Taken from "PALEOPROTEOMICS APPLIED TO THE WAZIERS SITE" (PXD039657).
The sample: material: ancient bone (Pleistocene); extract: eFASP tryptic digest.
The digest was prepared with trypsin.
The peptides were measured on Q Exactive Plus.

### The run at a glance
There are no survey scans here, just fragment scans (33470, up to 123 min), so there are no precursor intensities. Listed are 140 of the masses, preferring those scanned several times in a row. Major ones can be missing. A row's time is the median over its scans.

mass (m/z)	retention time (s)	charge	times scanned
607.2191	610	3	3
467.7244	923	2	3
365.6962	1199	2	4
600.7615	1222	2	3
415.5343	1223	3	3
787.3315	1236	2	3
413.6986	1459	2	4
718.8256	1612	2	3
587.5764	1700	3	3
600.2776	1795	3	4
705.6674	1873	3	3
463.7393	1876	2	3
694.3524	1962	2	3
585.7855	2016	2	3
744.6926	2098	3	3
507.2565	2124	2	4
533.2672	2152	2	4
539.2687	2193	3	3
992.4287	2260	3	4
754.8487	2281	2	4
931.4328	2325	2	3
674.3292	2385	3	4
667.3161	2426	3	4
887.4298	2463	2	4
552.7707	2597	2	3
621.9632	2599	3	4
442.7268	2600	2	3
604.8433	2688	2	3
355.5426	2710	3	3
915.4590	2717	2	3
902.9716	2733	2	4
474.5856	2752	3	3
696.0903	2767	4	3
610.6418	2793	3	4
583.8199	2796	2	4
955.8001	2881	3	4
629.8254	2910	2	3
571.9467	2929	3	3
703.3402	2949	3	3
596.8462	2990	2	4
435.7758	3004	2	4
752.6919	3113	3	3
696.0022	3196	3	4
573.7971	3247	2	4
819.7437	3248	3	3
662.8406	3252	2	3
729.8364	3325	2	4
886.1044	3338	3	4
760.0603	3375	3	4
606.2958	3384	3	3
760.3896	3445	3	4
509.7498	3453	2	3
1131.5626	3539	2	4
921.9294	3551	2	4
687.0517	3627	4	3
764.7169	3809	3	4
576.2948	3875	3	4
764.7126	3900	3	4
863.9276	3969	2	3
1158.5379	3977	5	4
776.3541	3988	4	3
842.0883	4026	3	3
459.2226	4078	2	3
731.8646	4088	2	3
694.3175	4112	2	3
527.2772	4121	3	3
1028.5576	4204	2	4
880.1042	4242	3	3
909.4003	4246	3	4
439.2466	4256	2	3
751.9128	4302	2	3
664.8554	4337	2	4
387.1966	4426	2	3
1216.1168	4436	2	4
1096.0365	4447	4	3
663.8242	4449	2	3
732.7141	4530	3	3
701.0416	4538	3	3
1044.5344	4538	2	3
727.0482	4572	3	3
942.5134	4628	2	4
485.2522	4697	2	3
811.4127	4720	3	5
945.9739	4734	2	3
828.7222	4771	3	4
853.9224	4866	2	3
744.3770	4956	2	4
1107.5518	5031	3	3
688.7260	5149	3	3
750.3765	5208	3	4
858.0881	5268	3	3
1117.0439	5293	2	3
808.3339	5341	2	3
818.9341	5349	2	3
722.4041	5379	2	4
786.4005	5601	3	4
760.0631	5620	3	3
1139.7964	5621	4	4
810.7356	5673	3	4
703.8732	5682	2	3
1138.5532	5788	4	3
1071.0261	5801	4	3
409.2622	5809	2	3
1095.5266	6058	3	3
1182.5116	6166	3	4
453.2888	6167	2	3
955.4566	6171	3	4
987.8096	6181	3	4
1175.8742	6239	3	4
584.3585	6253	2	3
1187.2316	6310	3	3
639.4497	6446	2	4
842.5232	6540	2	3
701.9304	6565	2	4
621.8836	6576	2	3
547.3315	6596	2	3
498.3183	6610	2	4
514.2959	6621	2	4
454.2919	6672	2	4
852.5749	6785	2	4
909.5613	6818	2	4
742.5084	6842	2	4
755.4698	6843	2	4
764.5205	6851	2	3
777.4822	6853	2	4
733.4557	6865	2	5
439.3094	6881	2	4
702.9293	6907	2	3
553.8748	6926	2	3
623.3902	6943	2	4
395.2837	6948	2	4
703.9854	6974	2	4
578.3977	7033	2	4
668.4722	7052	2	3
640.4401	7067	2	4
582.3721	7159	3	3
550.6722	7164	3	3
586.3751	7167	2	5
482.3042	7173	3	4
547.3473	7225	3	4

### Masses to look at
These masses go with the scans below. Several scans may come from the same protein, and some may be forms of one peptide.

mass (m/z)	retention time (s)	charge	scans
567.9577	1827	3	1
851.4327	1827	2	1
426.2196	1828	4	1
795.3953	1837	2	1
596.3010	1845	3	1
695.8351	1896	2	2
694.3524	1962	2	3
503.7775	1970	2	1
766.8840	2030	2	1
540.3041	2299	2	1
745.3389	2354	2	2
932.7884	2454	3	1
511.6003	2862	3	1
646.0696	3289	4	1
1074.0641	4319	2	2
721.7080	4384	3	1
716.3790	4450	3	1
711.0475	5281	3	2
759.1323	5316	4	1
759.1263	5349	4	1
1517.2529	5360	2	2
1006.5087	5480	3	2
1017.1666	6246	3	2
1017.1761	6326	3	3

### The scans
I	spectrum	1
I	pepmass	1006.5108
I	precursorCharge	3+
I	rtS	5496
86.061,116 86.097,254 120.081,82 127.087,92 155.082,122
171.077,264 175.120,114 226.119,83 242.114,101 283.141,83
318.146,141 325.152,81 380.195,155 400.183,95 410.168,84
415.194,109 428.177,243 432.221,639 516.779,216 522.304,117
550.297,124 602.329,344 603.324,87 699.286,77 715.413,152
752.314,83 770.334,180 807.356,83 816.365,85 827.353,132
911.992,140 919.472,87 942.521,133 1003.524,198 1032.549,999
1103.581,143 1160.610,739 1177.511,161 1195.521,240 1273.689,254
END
What it could be:
  GPSGEP(ox)GTAGPP(ox)GTPGPQGLLGAP(ox)GFLGLP(ox)GSR, 35%
Fragment annotation:
86.097  imm(L/I)
120.081  imm(F)
127.087  a2
155.082  b2
171.077  int(P(ox)G)
175.120  y1
226.119  int(PQ)
242.114  b3
283.141  int(GPQ)
318.146  int(P(ox)GF)
325.152  int(GPP(ox)G)
380.195  int(PGPQ)
400.183  a5
410.168  b5-H2O
415.194  y4-NH3
428.177  b5
432.221  y4
516.779  y10++
550.297  int(PGPQGL)
602.329  y6
699.286  b8
715.413  y7
752.314  b9-H2O
770.334  b9
827.353  b10
911.992  y19++
1032.549  y10
1103.581  y11
1160.610  y12
1177.511  b14-H2O
1195.521  b14
1273.689  y13

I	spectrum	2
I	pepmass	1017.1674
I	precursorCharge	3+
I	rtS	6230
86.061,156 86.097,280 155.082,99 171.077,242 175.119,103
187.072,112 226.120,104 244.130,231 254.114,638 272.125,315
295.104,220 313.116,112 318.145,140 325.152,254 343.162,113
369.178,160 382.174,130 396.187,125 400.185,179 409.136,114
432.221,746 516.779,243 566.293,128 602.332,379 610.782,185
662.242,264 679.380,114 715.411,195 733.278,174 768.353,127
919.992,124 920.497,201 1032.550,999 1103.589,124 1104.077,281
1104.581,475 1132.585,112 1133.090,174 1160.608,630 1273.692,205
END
What it could be:
  GP(ox)SGEP(ox)GTAGPP(ox)GTP(ox)GPQGLLGAP(ox)GFLGLP(ox)GSR, 35%
Fragment annotation:
86.097  imm(L/I)
155.082  int(GP)
171.077  b2
175.119  y1
187.072  int(GE)
226.120  int(PQ)
254.114  int(P(ox)GT-H2O)
272.125  int(P(ox)GT)
318.145  int(P(ox)GF)
325.152  int(GPP(ox)G)
343.162  int(P(ox)GTA)
369.178  int(PP(ox)GT)
396.187  int(P(ox)GPQ)
400.185  int(P(ox)GTAG)
432.221  y4
516.779  y10++
566.293  int(P(ox)GPQGL)
602.332  y6
715.411  y7
919.992  y19++
920.497  y19++ iso1
1032.550  y10
1103.589  y11
1104.077  y23++
1104.581  y23++ iso1
1132.585  y24++
1133.090  y24++ iso1
1160.608  y12
1273.692  y13

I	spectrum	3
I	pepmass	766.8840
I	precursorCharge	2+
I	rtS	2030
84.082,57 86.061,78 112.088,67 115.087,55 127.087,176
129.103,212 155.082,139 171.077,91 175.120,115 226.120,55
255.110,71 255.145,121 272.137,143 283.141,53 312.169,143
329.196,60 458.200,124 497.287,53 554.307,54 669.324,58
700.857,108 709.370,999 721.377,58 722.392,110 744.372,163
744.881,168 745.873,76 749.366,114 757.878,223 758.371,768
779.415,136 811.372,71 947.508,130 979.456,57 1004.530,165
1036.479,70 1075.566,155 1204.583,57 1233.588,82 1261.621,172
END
What it could be:
  DRGEAGPAGPAGPAGPR, 99%
Fragment annotation:
112.088  imm(R-NH3)
127.087  int(GP-CO)
155.082  int(GP)
175.120  y1
226.120  int(AGP)
255.110  b2-NH3
255.145  y2-NH3
272.137  b2
283.141  int(GPAG)
312.169  y3-NH3
329.196  y3
458.200  b4
497.287  y5
554.307  y6
700.857  y16-NH3++
709.370  y16++
722.392  y8
757.878  precursor-H2O++
758.371  precursor-NH3++
779.415  y9
811.372  b9
947.508  y11
979.456  b11
1004.530  y12
1036.479  b12
1075.566  y13
1204.583  b14
1261.621  y15

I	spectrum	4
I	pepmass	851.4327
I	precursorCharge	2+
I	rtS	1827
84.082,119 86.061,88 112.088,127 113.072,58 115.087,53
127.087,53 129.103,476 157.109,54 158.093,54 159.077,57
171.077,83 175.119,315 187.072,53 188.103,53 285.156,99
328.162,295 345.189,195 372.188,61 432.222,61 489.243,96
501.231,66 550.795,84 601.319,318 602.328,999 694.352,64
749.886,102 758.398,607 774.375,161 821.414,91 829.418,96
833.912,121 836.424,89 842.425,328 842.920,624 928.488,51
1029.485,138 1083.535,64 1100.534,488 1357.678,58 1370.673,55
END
What it could be:
  GEKGETGLRGDIGSP(ox)GR, 75%
Fragment annotation:
84.082  imm(K-NH3)
112.088  imm(R-NH3)
157.109  y1-H2O
158.093  y1-NH3
159.077  a2
171.077  int(P(ox)G)
175.119  y1
187.072  b2
328.162  y3-NH3
345.189  y3
372.188  b4
432.222  y4
489.243  y5
501.231  b5
550.795  y11++
601.319  y12++
602.328  y6
694.352  y14++
749.886  y15-NH3++
758.398  y15++
774.375  y8
842.425  precursor-H2O++
842.920  precursor-NH3++
928.488  b9
1100.534  b11
1357.678  b14
1370.673  y14-NH3

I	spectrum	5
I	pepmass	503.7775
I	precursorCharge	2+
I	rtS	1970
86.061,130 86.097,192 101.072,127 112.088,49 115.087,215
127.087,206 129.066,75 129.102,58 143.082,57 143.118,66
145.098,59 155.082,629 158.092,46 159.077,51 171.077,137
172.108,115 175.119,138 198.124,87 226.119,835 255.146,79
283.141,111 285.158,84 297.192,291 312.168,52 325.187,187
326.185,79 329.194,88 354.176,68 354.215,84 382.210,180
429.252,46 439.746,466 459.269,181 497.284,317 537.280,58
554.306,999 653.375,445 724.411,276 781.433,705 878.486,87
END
What it could be:
  GAPGAVGPAGPR, 99%
Fragment annotation:
101.072  a2
112.088  imm(R-NH3)
127.087  int(PG-CO)
129.066  b2
155.082  int(PG)
158.092  y1-NH3
175.119  y1
198.124  a3
226.119  b3
255.146  y2-NH3
283.141  b4
285.158  int(GAVG)
312.168  y3-NH3
325.187  int(PGAV)
326.185  a5
329.194  y3
354.176  b5
382.210  int(PGAVG)
439.746  y10++
497.284  y5
537.280  y6-NH3
554.306  y6
653.375  y7
724.411  y8
781.433  y9
878.486  y10

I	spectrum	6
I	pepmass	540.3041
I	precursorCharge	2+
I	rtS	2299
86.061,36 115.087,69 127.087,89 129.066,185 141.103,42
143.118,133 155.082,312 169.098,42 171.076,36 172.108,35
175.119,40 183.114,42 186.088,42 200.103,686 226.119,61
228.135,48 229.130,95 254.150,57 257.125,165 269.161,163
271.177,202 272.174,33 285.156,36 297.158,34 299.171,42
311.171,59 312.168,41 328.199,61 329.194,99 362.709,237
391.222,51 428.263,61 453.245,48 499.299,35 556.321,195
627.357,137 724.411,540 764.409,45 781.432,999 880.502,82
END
What it could be:
  AGAVGPAGAVGPR, 99%
Fragment annotation:
127.087  int(GP-CO)
129.066  b2
141.103  int(PA-CO)
155.082  int(GP)
169.098  int(PA)
172.108  a3
175.119  y1
200.103  b3
226.119  int(GPA)
228.135  int(GAV)
254.150  int(VGP)
271.177  a4
272.174  y2
285.156  int(GAVG)
297.158  int(PAGA)
299.171  b4
312.168  y3-NH3
329.194  y3
362.709  y8++
391.222  y9++
428.263  y4
453.245  b6
499.299  y5
556.321  y6
627.357  y7
724.411  y8
764.409  y9-NH3
781.432  y9
880.502  y10

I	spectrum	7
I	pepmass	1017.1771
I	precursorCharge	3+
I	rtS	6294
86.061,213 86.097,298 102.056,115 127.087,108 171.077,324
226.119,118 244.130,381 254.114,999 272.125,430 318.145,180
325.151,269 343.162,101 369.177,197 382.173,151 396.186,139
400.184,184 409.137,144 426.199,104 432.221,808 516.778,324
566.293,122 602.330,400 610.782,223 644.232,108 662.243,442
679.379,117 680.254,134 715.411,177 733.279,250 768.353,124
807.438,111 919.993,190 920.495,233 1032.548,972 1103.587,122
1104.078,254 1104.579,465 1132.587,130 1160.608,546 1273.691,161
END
What it could be:
  GP(ox)SGEP(ox)GTAGPP(ox)GTP(ox)GPQGLLGAP(ox)GFLGLP(ox)GSR, 35%
Fragment annotation:
86.097  imm(L/I)
102.056  imm(E)
171.077  b2
226.119  int(PQ)
254.114  int(P(ox)GT-H2O)
272.125  int(P(ox)GT)
318.145  int(P(ox)GF)
325.151  int(GPP(ox)G)
343.162  int(P(ox)GTA)
369.177  int(PP(ox)GT)
396.186  int(P(ox)GPQ)
400.184  int(P(ox)GTAG)
432.221  y4
516.778  y10++
566.293  int(P(ox)GPQGL)
602.330  y6
715.411  y7
919.993  y19++
920.495  y19++ iso1
1032.548  y10
1103.587  y11
1104.078  y23++
1104.579  y23++ iso1
1132.587  y24++
1160.608  y12
1273.691  y13

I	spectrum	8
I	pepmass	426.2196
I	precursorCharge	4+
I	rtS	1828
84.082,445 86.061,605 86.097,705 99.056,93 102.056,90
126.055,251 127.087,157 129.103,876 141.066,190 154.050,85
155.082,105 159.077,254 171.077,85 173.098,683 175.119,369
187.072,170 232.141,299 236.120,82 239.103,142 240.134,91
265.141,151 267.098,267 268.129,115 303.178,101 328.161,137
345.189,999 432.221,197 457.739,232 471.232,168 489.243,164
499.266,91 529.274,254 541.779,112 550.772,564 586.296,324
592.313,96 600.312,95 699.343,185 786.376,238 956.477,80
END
What it could be:
  GEKGETGLRGDIGSP(ox)GR, 40%
Fragment annotation:
84.082  imm(K-NH3)
86.097  imm(L/I)
102.056  imm(E)
159.077  a2
171.077  int(P(ox)G)
173.098  y3++
175.119  y1
187.072  b2
232.141  y2
236.120  y5-H2O++
328.161  y3-NH3
345.189  y3
432.221  y4
471.232  y5-H2O
489.243  y5
550.772  b11++
592.313  y12-H2O++
699.343  y7-H2O

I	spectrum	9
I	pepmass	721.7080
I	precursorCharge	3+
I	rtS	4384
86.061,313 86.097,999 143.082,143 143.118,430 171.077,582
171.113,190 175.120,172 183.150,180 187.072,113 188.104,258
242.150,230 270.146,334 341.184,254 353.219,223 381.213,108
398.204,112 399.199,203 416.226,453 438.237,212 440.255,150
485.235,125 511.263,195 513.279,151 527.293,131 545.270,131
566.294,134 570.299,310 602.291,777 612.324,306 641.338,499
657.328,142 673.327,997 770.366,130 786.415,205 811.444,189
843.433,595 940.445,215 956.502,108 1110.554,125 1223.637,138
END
What it could be: unassigned

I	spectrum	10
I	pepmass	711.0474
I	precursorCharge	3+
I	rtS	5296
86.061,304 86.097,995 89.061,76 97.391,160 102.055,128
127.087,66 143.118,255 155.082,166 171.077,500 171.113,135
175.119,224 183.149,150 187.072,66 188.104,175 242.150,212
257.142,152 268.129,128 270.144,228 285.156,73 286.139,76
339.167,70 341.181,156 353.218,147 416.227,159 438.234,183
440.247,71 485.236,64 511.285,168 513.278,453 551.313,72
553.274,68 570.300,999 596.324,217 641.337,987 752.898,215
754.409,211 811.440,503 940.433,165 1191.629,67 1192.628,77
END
What it could be:
  GLP(ox)GVAGSVGEP(ox)GPLGIAGPP(ox)GAR, 65%
Fragment annotation:
86.097  imm(L/I)
102.055  imm(E)
127.087  int(GP-CO)
143.118  a2
155.082  int(GP)
171.077  int(P(ox)G)
171.113  b2
175.119  y1
187.072  int(GE)
242.150  int(GIA)
257.142  y5++
268.129  int(P(ox)GP)
270.144  int(P(ox)GV)
285.156  int(GVAG)
286.139  int(VGE)
339.167  int(AGPP(ox))
341.181  b4
416.227  y4
438.234  int(P(ox)GPLG)
440.247  b5
485.236  int(P(ox)GVAGS)
511.285  b6
513.278  y5
553.274  y6-NH3
570.300  y6
596.324  y13++
641.337  y7
754.409  b9
811.440  b10

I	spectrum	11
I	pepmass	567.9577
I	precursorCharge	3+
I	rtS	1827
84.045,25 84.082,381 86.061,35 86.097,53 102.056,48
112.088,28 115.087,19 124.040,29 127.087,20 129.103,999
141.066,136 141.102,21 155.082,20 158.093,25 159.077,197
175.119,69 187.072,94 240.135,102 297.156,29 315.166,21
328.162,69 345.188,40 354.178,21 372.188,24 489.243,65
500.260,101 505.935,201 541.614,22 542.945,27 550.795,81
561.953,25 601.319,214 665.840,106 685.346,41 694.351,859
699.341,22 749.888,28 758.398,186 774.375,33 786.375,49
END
What it could be:
  GEKGETGLRGDIGSP(ox)GR, 75%
Fragment annotation:
84.045  imm(E-H2O)
84.082  imm(K-NH3)
86.097  imm(L/I)
102.056  imm(E)
112.088  imm(R-NH3)
158.093  y1-NH3
159.077  a2
175.119  y1
187.072  b2
297.156  b3-H2O
315.166  b3
328.162  y3-NH3
345.188  y3
354.178  b4-H2O
372.188  b4
489.243  y5
505.935  y15+++
550.795  y11++
561.953  precursor-H2O+++
601.319  y12++
665.840  y13++
685.346  y14-H2O++
694.351  y14++
699.341  y7-H2O
749.888  y15-NH3++
758.398  y15++
774.375  y8

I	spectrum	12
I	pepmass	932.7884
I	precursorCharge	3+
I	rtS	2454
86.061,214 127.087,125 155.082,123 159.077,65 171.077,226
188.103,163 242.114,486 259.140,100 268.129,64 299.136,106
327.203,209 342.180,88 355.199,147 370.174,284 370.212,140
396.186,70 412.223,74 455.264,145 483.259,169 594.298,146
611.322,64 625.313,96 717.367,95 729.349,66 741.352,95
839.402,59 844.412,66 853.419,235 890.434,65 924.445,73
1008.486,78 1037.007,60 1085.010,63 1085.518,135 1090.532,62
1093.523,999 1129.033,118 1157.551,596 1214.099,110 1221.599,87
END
What it could be:
  GAP(ox)GAIGAP(ox)GPAGANGDRGEAGPAGP(ox)AGPAGPR, 10%
  GAP(ox)GAIGAP(ox)GPAGANGDRGEAGPAGPAGP(ox)AGPR, 10%
  GAP(ox)GAIGAP(ox)GPAGANGDRGEAGPAGPAGPAGP(ox)R, 10%
  GAP(ox)GAIGAP(ox)GPAGANGDRGEAGP(ox)AGPAGPAGPR, 10%
Fragment annotation for the leading candidate:
127.087  int(GP-CO)
155.082  int(GP)
171.077  int(P(ox)G)
242.114  b3
268.129  int(P(ox)GP)
299.136  b4
342.180  a5
355.199  int(P(ox)GAI)
370.174  b5
396.186  int(P(ox)GPAG)
412.223  int(P(ox)GAIG)
455.264  a6
483.259  b6
611.322  b8
717.367  y16++
924.445  y21++
1008.486  y23++
1037.007  y24++
1085.010  y25-NH3++
1085.518  y25-NH3++ iso1
1093.523  y25++
1129.033  y26++
1157.551  y27++
1214.099  y28++

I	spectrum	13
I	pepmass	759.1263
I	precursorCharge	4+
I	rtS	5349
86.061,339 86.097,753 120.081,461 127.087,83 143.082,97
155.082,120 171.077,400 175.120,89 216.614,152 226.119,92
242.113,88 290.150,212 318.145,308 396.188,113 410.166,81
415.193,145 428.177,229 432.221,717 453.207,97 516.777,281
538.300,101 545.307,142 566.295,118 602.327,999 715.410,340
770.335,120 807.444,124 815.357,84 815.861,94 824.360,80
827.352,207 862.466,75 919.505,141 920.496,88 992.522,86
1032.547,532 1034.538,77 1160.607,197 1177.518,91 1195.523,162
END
What it could be:
  GPSGEP(ox)GTAGPP(ox)GTP(ox)GPQGLLGAP(ox)GFLGLP(ox)GSR, 35%
Fragment annotation:
86.097  imm(L/I)
120.081  imm(F)
127.087  a2
143.082  int(P(ox)G-CO)
155.082  b2
171.077  int(P(ox)G)
175.120  y1
216.614  y4++
226.119  int(PQ)
242.113  b3
318.145  int(P(ox)GF)
396.188  int(P(ox)GPQ)
410.166  b5-H2O
415.193  y4-NH3
428.177  b5
432.221  y4
453.207  int(P(ox)GPQG)
516.777  y10++
545.307  y5
566.295  int(P(ox)GPQGL)
602.327  y6
715.410  y7
770.335  b9
827.352  b10
919.505  y9
1032.547  y10
1160.607  y12
1177.518  b14-H2O
1195.523  b14

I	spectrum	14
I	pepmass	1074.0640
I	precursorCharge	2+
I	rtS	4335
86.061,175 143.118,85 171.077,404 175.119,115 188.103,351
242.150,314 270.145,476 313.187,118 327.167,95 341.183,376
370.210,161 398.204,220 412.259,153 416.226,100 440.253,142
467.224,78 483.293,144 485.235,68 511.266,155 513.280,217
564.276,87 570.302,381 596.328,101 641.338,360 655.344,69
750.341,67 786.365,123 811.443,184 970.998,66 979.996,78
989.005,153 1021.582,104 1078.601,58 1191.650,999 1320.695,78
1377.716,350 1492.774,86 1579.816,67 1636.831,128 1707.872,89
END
What it could be: unknown

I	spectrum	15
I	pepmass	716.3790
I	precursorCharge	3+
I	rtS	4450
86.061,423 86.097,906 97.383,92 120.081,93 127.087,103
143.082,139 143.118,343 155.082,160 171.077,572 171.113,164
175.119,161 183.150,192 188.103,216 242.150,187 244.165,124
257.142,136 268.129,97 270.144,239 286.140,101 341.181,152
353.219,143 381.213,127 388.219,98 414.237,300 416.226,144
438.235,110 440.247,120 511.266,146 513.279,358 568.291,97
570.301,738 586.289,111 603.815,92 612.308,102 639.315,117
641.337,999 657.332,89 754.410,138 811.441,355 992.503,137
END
What it could be:
  GLP(ox)GVAGSVGEP(ox)GP(ox)LGIAGPP(ox)GAR, 40%
Fragment annotation:
86.097  imm(L/I)
127.087  int(GP-CO)
143.082  int(P(ox)G-CO)
143.118  a2
155.082  int(GP)
171.077  int(P(ox)G)
171.113  b2
175.119  y1
242.150  int(GIA)
257.142  y5++
268.129  int(GPP(ox))
270.144  int(P(ox)GV)
286.140  int(VGE)
341.181  b4
416.226  y4
440.247  b5
513.279  y5
570.301  y6
641.337  y7
754.410  b9

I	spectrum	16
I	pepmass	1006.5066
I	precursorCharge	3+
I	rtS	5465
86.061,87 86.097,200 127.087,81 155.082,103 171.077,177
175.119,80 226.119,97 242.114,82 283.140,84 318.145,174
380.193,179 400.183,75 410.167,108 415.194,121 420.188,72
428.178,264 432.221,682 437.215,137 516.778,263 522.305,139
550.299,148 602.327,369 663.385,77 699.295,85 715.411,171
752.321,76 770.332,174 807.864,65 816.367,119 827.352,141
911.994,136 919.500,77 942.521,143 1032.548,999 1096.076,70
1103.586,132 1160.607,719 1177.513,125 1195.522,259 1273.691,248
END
What it could be:
  GPSGEP(ox)GTAGPP(ox)GTPGPQGLLGAP(ox)GFLGLP(ox)GSR, 65%
Fragment annotation:
86.097  imm(L/I)
127.087  a2
155.082  b2
171.077  int(P(ox)G)
175.119  y1
226.119  int(PQ)
242.114  b3
283.140  int(GPQ)
318.145  int(P(ox)GF)
380.193  int(PGPQ)
400.183  a5
410.167  b5-H2O
415.194  y4-NH3
428.178  b5
432.221  y4
437.215  int(PGPQG)
516.778  y10++
550.299  int(PGPQGL)
602.327  y6
699.295  b8
715.411  y7
752.321  b9-H2O
770.332  b9
827.352  b10
911.994  y19++
919.500  y9
1032.548  y10
1096.076  y23++
1103.586  y11
1160.607  y12
1177.513  b14-H2O
1195.522  b14
1273.691  y13

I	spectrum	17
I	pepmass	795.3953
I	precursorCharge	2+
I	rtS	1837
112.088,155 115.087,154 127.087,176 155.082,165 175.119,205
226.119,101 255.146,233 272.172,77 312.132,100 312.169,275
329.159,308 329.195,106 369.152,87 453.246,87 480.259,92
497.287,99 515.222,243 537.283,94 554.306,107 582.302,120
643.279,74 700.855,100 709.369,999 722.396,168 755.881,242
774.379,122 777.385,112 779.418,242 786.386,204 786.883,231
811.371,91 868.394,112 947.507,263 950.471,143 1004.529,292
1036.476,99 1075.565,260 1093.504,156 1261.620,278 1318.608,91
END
Against scan 3, this peptide measures about 57.02 Da heavier. Shared peaks include that scan's y6, y8, y9, y11, y12, y13, y15 and y16++. Moved by the same mass: that scan's b2 to 329.159 (b3 here), b4 to 515.222 (b5 here), b9 to 868.394 (b10 here), b11 to 1036.476 (b12 here), b12 to 1093.504 (b13 here).
What it could be:
  GDRGEAGPAGPAGPAGPR, 99%
Fragment annotation:
112.088  imm(R-NH3)
127.087  int(GP-CO)
155.082  int(GP)
175.119  y1
226.119  int(AGP)
255.146  y2-NH3
272.172  y2
312.132  b3-NH3
312.169  y3-NH3
329.159  b3
329.195  y3
369.152  b4-NH3
480.259  y5-NH3
497.287  y5
515.222  b5
537.283  y6-NH3
554.306  y6
643.279  b7
700.855  y16-NH3++
709.369  y16++
722.396  y8
779.418  y9
786.386  precursor-H2O++
786.883  precursor-NH3++
811.371  b9
868.394  b10
947.507  y11
1004.529  y12
1036.476  b12
1075.565  y13
1093.504  b13
1261.620  y15
1318.608  b16

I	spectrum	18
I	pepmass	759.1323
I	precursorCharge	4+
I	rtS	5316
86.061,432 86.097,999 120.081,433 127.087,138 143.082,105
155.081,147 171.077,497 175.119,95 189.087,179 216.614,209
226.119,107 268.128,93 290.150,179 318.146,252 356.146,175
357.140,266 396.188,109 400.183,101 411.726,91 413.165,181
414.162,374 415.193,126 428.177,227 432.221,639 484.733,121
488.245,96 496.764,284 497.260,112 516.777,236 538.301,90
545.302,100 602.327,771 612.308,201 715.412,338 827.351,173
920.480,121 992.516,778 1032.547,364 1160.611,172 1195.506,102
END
What it could be:
  GPSGEP(ox)GTAGPP(ox)GTP(ox)GPQGLLGAP(ox)GFLGLP(ox)GSR, 30%
Fragment annotation:
86.097  imm(L/I)
120.081  imm(F)
127.087  a2
143.082  int(P(ox)G-CO)
155.081  b2
171.077  int(P(ox)G)
175.119  y1
216.614  y4++
226.119  int(PQ)
268.128  int(GPP(ox))
318.146  int(P(ox)GF)
357.140  int(GEP(ox)G)
396.188  int(P(ox)GPQ)
400.183  a5
415.193  y4-NH3
428.177  b5
432.221  y4
516.777  y10++
545.302  y5
602.327  y6
715.412  y7
827.351  b10
1032.547  y10
1160.611  y12
1195.506  b14

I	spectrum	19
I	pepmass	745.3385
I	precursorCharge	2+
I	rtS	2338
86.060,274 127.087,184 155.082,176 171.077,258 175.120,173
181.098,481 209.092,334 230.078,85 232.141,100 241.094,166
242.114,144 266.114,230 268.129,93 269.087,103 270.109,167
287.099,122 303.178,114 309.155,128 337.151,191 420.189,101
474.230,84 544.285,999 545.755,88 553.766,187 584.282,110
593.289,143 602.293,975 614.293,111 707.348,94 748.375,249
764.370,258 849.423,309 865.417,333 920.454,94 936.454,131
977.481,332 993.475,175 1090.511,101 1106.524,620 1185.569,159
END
What it could be: no reliable match

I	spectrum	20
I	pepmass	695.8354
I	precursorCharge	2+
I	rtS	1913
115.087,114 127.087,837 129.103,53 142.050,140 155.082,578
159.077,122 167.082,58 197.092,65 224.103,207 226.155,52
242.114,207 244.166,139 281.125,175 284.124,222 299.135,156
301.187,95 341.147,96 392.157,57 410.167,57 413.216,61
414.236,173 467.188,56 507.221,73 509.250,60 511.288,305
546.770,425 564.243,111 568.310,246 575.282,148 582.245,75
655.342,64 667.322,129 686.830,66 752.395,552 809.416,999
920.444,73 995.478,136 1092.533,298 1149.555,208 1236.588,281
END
What it could be: unidentified

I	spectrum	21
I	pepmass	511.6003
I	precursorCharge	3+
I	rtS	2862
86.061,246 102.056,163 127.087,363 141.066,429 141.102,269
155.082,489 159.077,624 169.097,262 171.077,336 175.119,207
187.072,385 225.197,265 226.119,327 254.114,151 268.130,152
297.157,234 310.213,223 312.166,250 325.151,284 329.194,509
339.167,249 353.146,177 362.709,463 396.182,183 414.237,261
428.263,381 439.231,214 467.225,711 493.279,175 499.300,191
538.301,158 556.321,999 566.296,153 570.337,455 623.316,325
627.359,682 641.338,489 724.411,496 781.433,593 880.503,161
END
Relative to scan 6, the neutral mass is about 453.19 Da heavier. Shared peaks include that scan's y4, y5, y6, y7, y8, y8++, y9 and y10.
What it could be:
  GEP(ox)GPAGAVGPAGAVGPR, 70%
  GEPGP(ox)AGAVGPAGAVGPR, 5%
Fragment annotation for the leading candidate:
102.056  imm(E)
127.087  int(GP-CO)
141.102  int(PA-CO)
155.082  int(GP)
159.077  a2
169.097  int(PA)
171.077  int(P(ox)G)
175.119  y1
187.072  b2
226.119  int(GPA)
268.130  int(P(ox)GP)
297.157  int(PAGA)
312.166  y3-NH3
329.194  y3
339.167  int(P(ox)GPA)
362.709  y8++
428.263  y4
467.225  int(P(ox)GPAGA)
499.300  y5
556.321  y6
627.359  y7
724.411  y8
781.433  y9
880.503  y10

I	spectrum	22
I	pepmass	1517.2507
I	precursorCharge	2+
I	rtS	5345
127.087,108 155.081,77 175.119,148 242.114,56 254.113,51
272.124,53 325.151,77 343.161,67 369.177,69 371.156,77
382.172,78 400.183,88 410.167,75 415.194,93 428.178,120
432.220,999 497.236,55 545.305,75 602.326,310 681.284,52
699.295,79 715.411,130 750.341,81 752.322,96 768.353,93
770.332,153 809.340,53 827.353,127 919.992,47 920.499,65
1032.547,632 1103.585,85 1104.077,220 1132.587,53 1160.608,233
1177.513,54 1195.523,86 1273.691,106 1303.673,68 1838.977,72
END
What it could be:
  GPSGEP(ox)GTAGPP(ox)GTP(ox)GPQGLLGAP(ox)GFLGLP(ox)GSR, 65%
Fragment annotation:
127.087  a2
155.081  b2
175.119  y1
242.114  b3
254.113  int(P(ox)GT-H2O)
272.124  int(P(ox)GT)
325.151  int(GPP(ox)G)
343.161  int(P(ox)GTA)
369.177  int(PP(ox)GT)
371.156  int(PSGE)
400.183  a5
410.167  b5-H2O
415.194  y4-NH3
428.178  b5
432.220  y4
497.236  int(P(ox)GTAGP)
545.305  y5
602.326  y6
681.284  b8-H2O
699.295  b8
715.411  y7
752.322  b9-H2O
770.332  b9
809.340  b10-H2O
827.353  b10
919.992  y19++
920.499  y19++ iso1
1032.547  y10
1103.585  y11
1104.077  y23++
1132.587  y24++
1160.608  y12
1177.513  b14-H2O
1195.523  b14
1273.691  y13
1303.673  y28++
1838.977  y19

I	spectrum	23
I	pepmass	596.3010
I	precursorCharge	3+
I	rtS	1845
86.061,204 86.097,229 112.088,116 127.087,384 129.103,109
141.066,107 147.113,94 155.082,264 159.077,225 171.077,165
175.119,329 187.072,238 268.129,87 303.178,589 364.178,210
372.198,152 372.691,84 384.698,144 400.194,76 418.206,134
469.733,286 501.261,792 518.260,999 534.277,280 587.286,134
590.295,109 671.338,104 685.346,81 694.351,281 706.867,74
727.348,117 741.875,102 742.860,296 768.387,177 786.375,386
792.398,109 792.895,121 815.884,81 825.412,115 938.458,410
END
What it could be:
  GETGLRGDIGSP(ox)GRDGAR, 40%
Fragment annotation:
86.097  imm(L/I)
112.088  imm(R-NH3)
159.077  a2
171.077  int(P(ox)G)
175.119  y1
187.072  b2
303.178  y3
364.178  y7-NH3++
372.691  y7++
400.194  y4-H2O
418.206  y4
501.261  y10++
534.277  y16+++
587.286  y12++
590.295  precursor-H2O+++
685.346  b14++
727.348  y7-NH3
741.875  y15-NH3++
742.860  b15++
786.375  b8
792.398  y16-NH3++
792.895  y16-NH3++ iso1

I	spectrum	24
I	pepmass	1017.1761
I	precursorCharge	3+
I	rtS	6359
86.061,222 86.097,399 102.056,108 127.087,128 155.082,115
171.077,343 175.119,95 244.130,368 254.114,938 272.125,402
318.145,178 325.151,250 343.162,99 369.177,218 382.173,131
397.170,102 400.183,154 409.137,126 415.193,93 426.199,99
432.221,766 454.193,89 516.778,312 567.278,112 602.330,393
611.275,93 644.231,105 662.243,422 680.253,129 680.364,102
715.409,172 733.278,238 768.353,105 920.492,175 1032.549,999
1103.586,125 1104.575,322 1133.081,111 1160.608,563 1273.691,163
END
What it could be:
  GP(ox)SGEP(ox)GTAGPP(ox)GTP(ox)GPQGLLGAP(ox)GFLGLP(ox)GSR, 15%
  GPSGEP(ox)GTAGP(ox)P(ox)GTP(ox)GPQGLLGAP(ox)GFLGLP(ox)GSR, 10%
  GPSGEP(ox)GTAGPP(ox)GTP(ox)GP(ox)QGLLGAP(ox)GFLGLP(ox)GSR, 10%
Fragment annotation for the leading candidate:
86.097  imm(L/I)
102.056  imm(E)
127.087  int(GP-CO)
155.082  int(GP)
171.077  b2
175.119  y1
254.114  int(P(ox)GT-H2O)
272.125  int(P(ox)GT)
318.145  int(P(ox)GF)
325.151  int(GPP(ox)G)
343.162  int(P(ox)GTA)
369.177  int(PP(ox)GT)
400.183  int(P(ox)GTAG)
415.193  y4-NH3
432.221  y4
516.778  y10++
602.330  y6
715.409  y7
1032.549  y10
1103.586  y11
1160.608  y12
1273.691  y13

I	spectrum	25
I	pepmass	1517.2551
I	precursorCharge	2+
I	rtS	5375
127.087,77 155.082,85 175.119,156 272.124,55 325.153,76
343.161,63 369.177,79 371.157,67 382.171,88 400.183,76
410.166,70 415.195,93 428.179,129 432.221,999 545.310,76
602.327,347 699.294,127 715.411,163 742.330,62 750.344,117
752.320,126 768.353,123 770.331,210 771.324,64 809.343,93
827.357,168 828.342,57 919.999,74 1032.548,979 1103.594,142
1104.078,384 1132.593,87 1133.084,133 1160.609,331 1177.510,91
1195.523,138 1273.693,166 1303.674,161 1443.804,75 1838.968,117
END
What it could be:
  GPSGEP(ox)GTAGPP(ox)GTP(ox)GPQGLLGAP(ox)GFLGLP(ox)GSR, 65%
Fragment annotation:
127.087  a2
155.082  b2
175.119  y1
272.124  int(P(ox)GT)
325.153  int(GPP(ox)G)
343.161  int(P(ox)GTA)
369.177  int(PP(ox)GT)
371.157  int(PSGE)
400.183  a5
410.166  b5-H2O
415.195  y4-NH3
428.179  b5
432.221  y4
545.310  y5
602.327  y6
699.294  b8
715.411  y7
752.320  b9-H2O
770.331  b9
809.343  b10-H2O
827.357  b10
919.999  y19++
1032.548  y10
1103.594  y11
1104.078  y23++
1132.593  y24++
1160.609  y12
1177.510  b14-H2O
1195.523  b14
1273.693  y13
1303.674  y28++
1443.804  y15
1838.968  y19

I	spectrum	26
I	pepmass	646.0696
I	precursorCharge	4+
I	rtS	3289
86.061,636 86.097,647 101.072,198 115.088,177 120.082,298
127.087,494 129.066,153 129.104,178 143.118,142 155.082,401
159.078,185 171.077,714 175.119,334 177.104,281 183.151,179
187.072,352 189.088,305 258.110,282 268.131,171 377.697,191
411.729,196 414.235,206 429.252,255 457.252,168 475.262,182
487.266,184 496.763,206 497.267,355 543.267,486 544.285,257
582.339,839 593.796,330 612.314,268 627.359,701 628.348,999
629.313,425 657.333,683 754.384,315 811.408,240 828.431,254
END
What it could be:
  GENGPVGPTGPVGAAGPSGPNGPP(ox)GPAGSR, 40%
Fragment annotation:
159.078  a2
175.119  y1
187.072  b2
377.697  y8++
487.266  y5
544.285  y6
657.333  y7
754.384  y8
811.408  y9

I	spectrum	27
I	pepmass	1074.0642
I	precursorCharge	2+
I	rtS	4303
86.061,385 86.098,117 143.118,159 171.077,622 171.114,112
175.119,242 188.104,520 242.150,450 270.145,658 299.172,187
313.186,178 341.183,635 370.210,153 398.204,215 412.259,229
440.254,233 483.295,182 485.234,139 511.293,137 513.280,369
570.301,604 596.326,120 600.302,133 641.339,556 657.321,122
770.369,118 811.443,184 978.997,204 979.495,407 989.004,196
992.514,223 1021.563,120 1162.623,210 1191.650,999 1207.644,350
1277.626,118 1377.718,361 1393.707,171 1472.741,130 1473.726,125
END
What it could be:
  GLP(ox)GVAGSVGEP(ox)GP(ox)LGIAGPP(ox)GAR, 35%
Fragment annotation:
86.098  imm(L/I)
143.118  a2
171.114  b2
175.119  y1
242.150  int(GIA)
270.145  int(P(ox)GV)
299.172  int(GIAG)
313.186  a4
341.183  b4
398.204  int(P(ox)GVAG)
412.259  a5
440.254  b5
483.295  a6
485.234  int(P(ox)GVAGS)
511.293  b6
513.280  y5
570.301  y6
641.339  y7
811.443  b10
989.004  y22++
1207.644  y13
1393.707  b16

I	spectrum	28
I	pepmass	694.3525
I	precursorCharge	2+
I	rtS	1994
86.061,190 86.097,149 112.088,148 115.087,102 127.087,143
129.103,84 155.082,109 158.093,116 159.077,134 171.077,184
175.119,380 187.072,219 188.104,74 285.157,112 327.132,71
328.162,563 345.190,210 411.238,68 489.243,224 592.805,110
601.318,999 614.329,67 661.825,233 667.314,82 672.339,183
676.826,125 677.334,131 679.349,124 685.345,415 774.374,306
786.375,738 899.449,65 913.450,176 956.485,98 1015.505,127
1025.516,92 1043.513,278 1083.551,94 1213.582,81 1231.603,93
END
What it could be:
  GETGLRGDIGSP(ox)GR, 75%
Fragment annotation:
86.097  imm(L/I)
112.088  imm(R-NH3)
158.093  y1-NH3
159.077  a2
171.077  int(P(ox)G)
175.119  y1
187.072  b2
327.132  b4-H2O
328.162  y3-NH3
345.190  y3
489.243  y5
592.805  y12-NH3++
601.318  y12++
614.329  b6
685.345  precursor-H2O++
774.374  y8
786.375  b8
913.450  y9-NH3
956.485  b10
1043.513  b11
1083.551  y11-NH3
1213.582  b13

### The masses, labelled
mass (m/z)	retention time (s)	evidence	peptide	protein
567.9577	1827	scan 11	GEKGETGLRGDIGSP(ox)GR (uncertain)	COL1A2, if the peptide is right
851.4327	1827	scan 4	GEKGETGLRGDIGSP(ox)GR (uncertain)	COL1A2, if the peptide is right
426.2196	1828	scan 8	GEKGETGLRGDIGSP(ox)GR (only a guess)	COL1A2, if the peptide is right
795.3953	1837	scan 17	GDRGEAGPAGPAGPAGPR	COL1A2
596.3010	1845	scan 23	GETGLRGDIGSP(ox)GRDGAR (only a guess)	COL1A2, if the peptide is right
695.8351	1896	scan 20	not assigned	-
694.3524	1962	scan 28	GETGLRGDIGSP(ox)GR (uncertain)	COL1A2, if the peptide is right
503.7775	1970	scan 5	GAPGAVGPAGPR	COL1A2
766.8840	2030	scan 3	DRGEAGPAGPAGPAGPR	COL1A2
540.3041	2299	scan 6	AGAVGPAGAVGPR	COL1A2
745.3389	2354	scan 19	not assigned	-
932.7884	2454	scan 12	GAP(ox)GAIGAP(ox)GPAGANGDRGEAGPAGP(ox)AGPAGPR (only a guess)	COL1A2, if the peptide is right
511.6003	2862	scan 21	GEP(ox)GPAGAVGPAGAVGPR (uncertain)	COL1A2, if the peptide is right
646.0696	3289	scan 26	GENGPVGPTGPVGAAGPSGPNGPP(ox)GPAGSR (only a guess)	COL1A2, if the peptide is right
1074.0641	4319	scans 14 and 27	GLP(ox)GVAGSVGEP(ox)GP(ox)LGIAGPP(ox)GAR (only a guess)	COL1A2, if the peptide is right
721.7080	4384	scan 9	not assigned	-
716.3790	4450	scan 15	GLP(ox)GVAGSVGEP(ox)GP(ox)LGIAGPP(ox)GAR (only a guess)	COL1A2, if the peptide is right
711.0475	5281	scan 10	GLP(ox)GVAGSVGEP(ox)GPLGIAGPP(ox)GAR (uncertain)	COL1A2, if the peptide is right
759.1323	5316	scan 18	GPSGEP(ox)GTAGPP(ox)GTP(ox)GPQGLLGAP(ox)GFLGLP(ox)GSR (only a guess)	COL1A2, if the peptide is right
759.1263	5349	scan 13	GPSGEP(ox)GTAGPP(ox)GTP(ox)GPQGLLGAP(ox)GFLGLP(ox)GSR (only a guess)	COL1A2, if the peptide is right
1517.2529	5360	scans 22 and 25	GPSGEP(ox)GTAGPP(ox)GTP(ox)GPQGLLGAP(ox)GFLGLP(ox)GSR (uncertain)	COL1A2, if the peptide is right
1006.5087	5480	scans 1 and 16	GPSGEP(ox)GTAGPP(ox)GTPGPQGLLGAP(ox)GFLGLP(ox)GSR (uncertain)	COL1A2, if the peptide is right
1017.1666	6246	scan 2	GP(ox)SGEP(ox)GTAGPP(ox)GTP(ox)GPQGLLGAP(ox)GFLGLP(ox)GSR (only a guess)	COL1A2, if the peptide is right
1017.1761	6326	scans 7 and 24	GP(ox)SGEP(ox)GTAGPP(ox)GTP(ox)GPQGLLGAP(ox)GFLGLP(ox)GSR (only a guess)	COL1A2, if the peptide is right

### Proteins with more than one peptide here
- Scans 3, 5, 6 and 17: 4 peptides of Collagen alpha-2(I) chain (COL1A2, P02465, Bos taurus). These scans cover residues 689-706, 982-994 and 1040-1051 of its 1364 residues. Scans 1, 2, 4, 7, 8, 10, 11, 12, 13, 15, 16, 18, 21, 22, 23, 24, 25, 26, 27 and 28 may belong here too.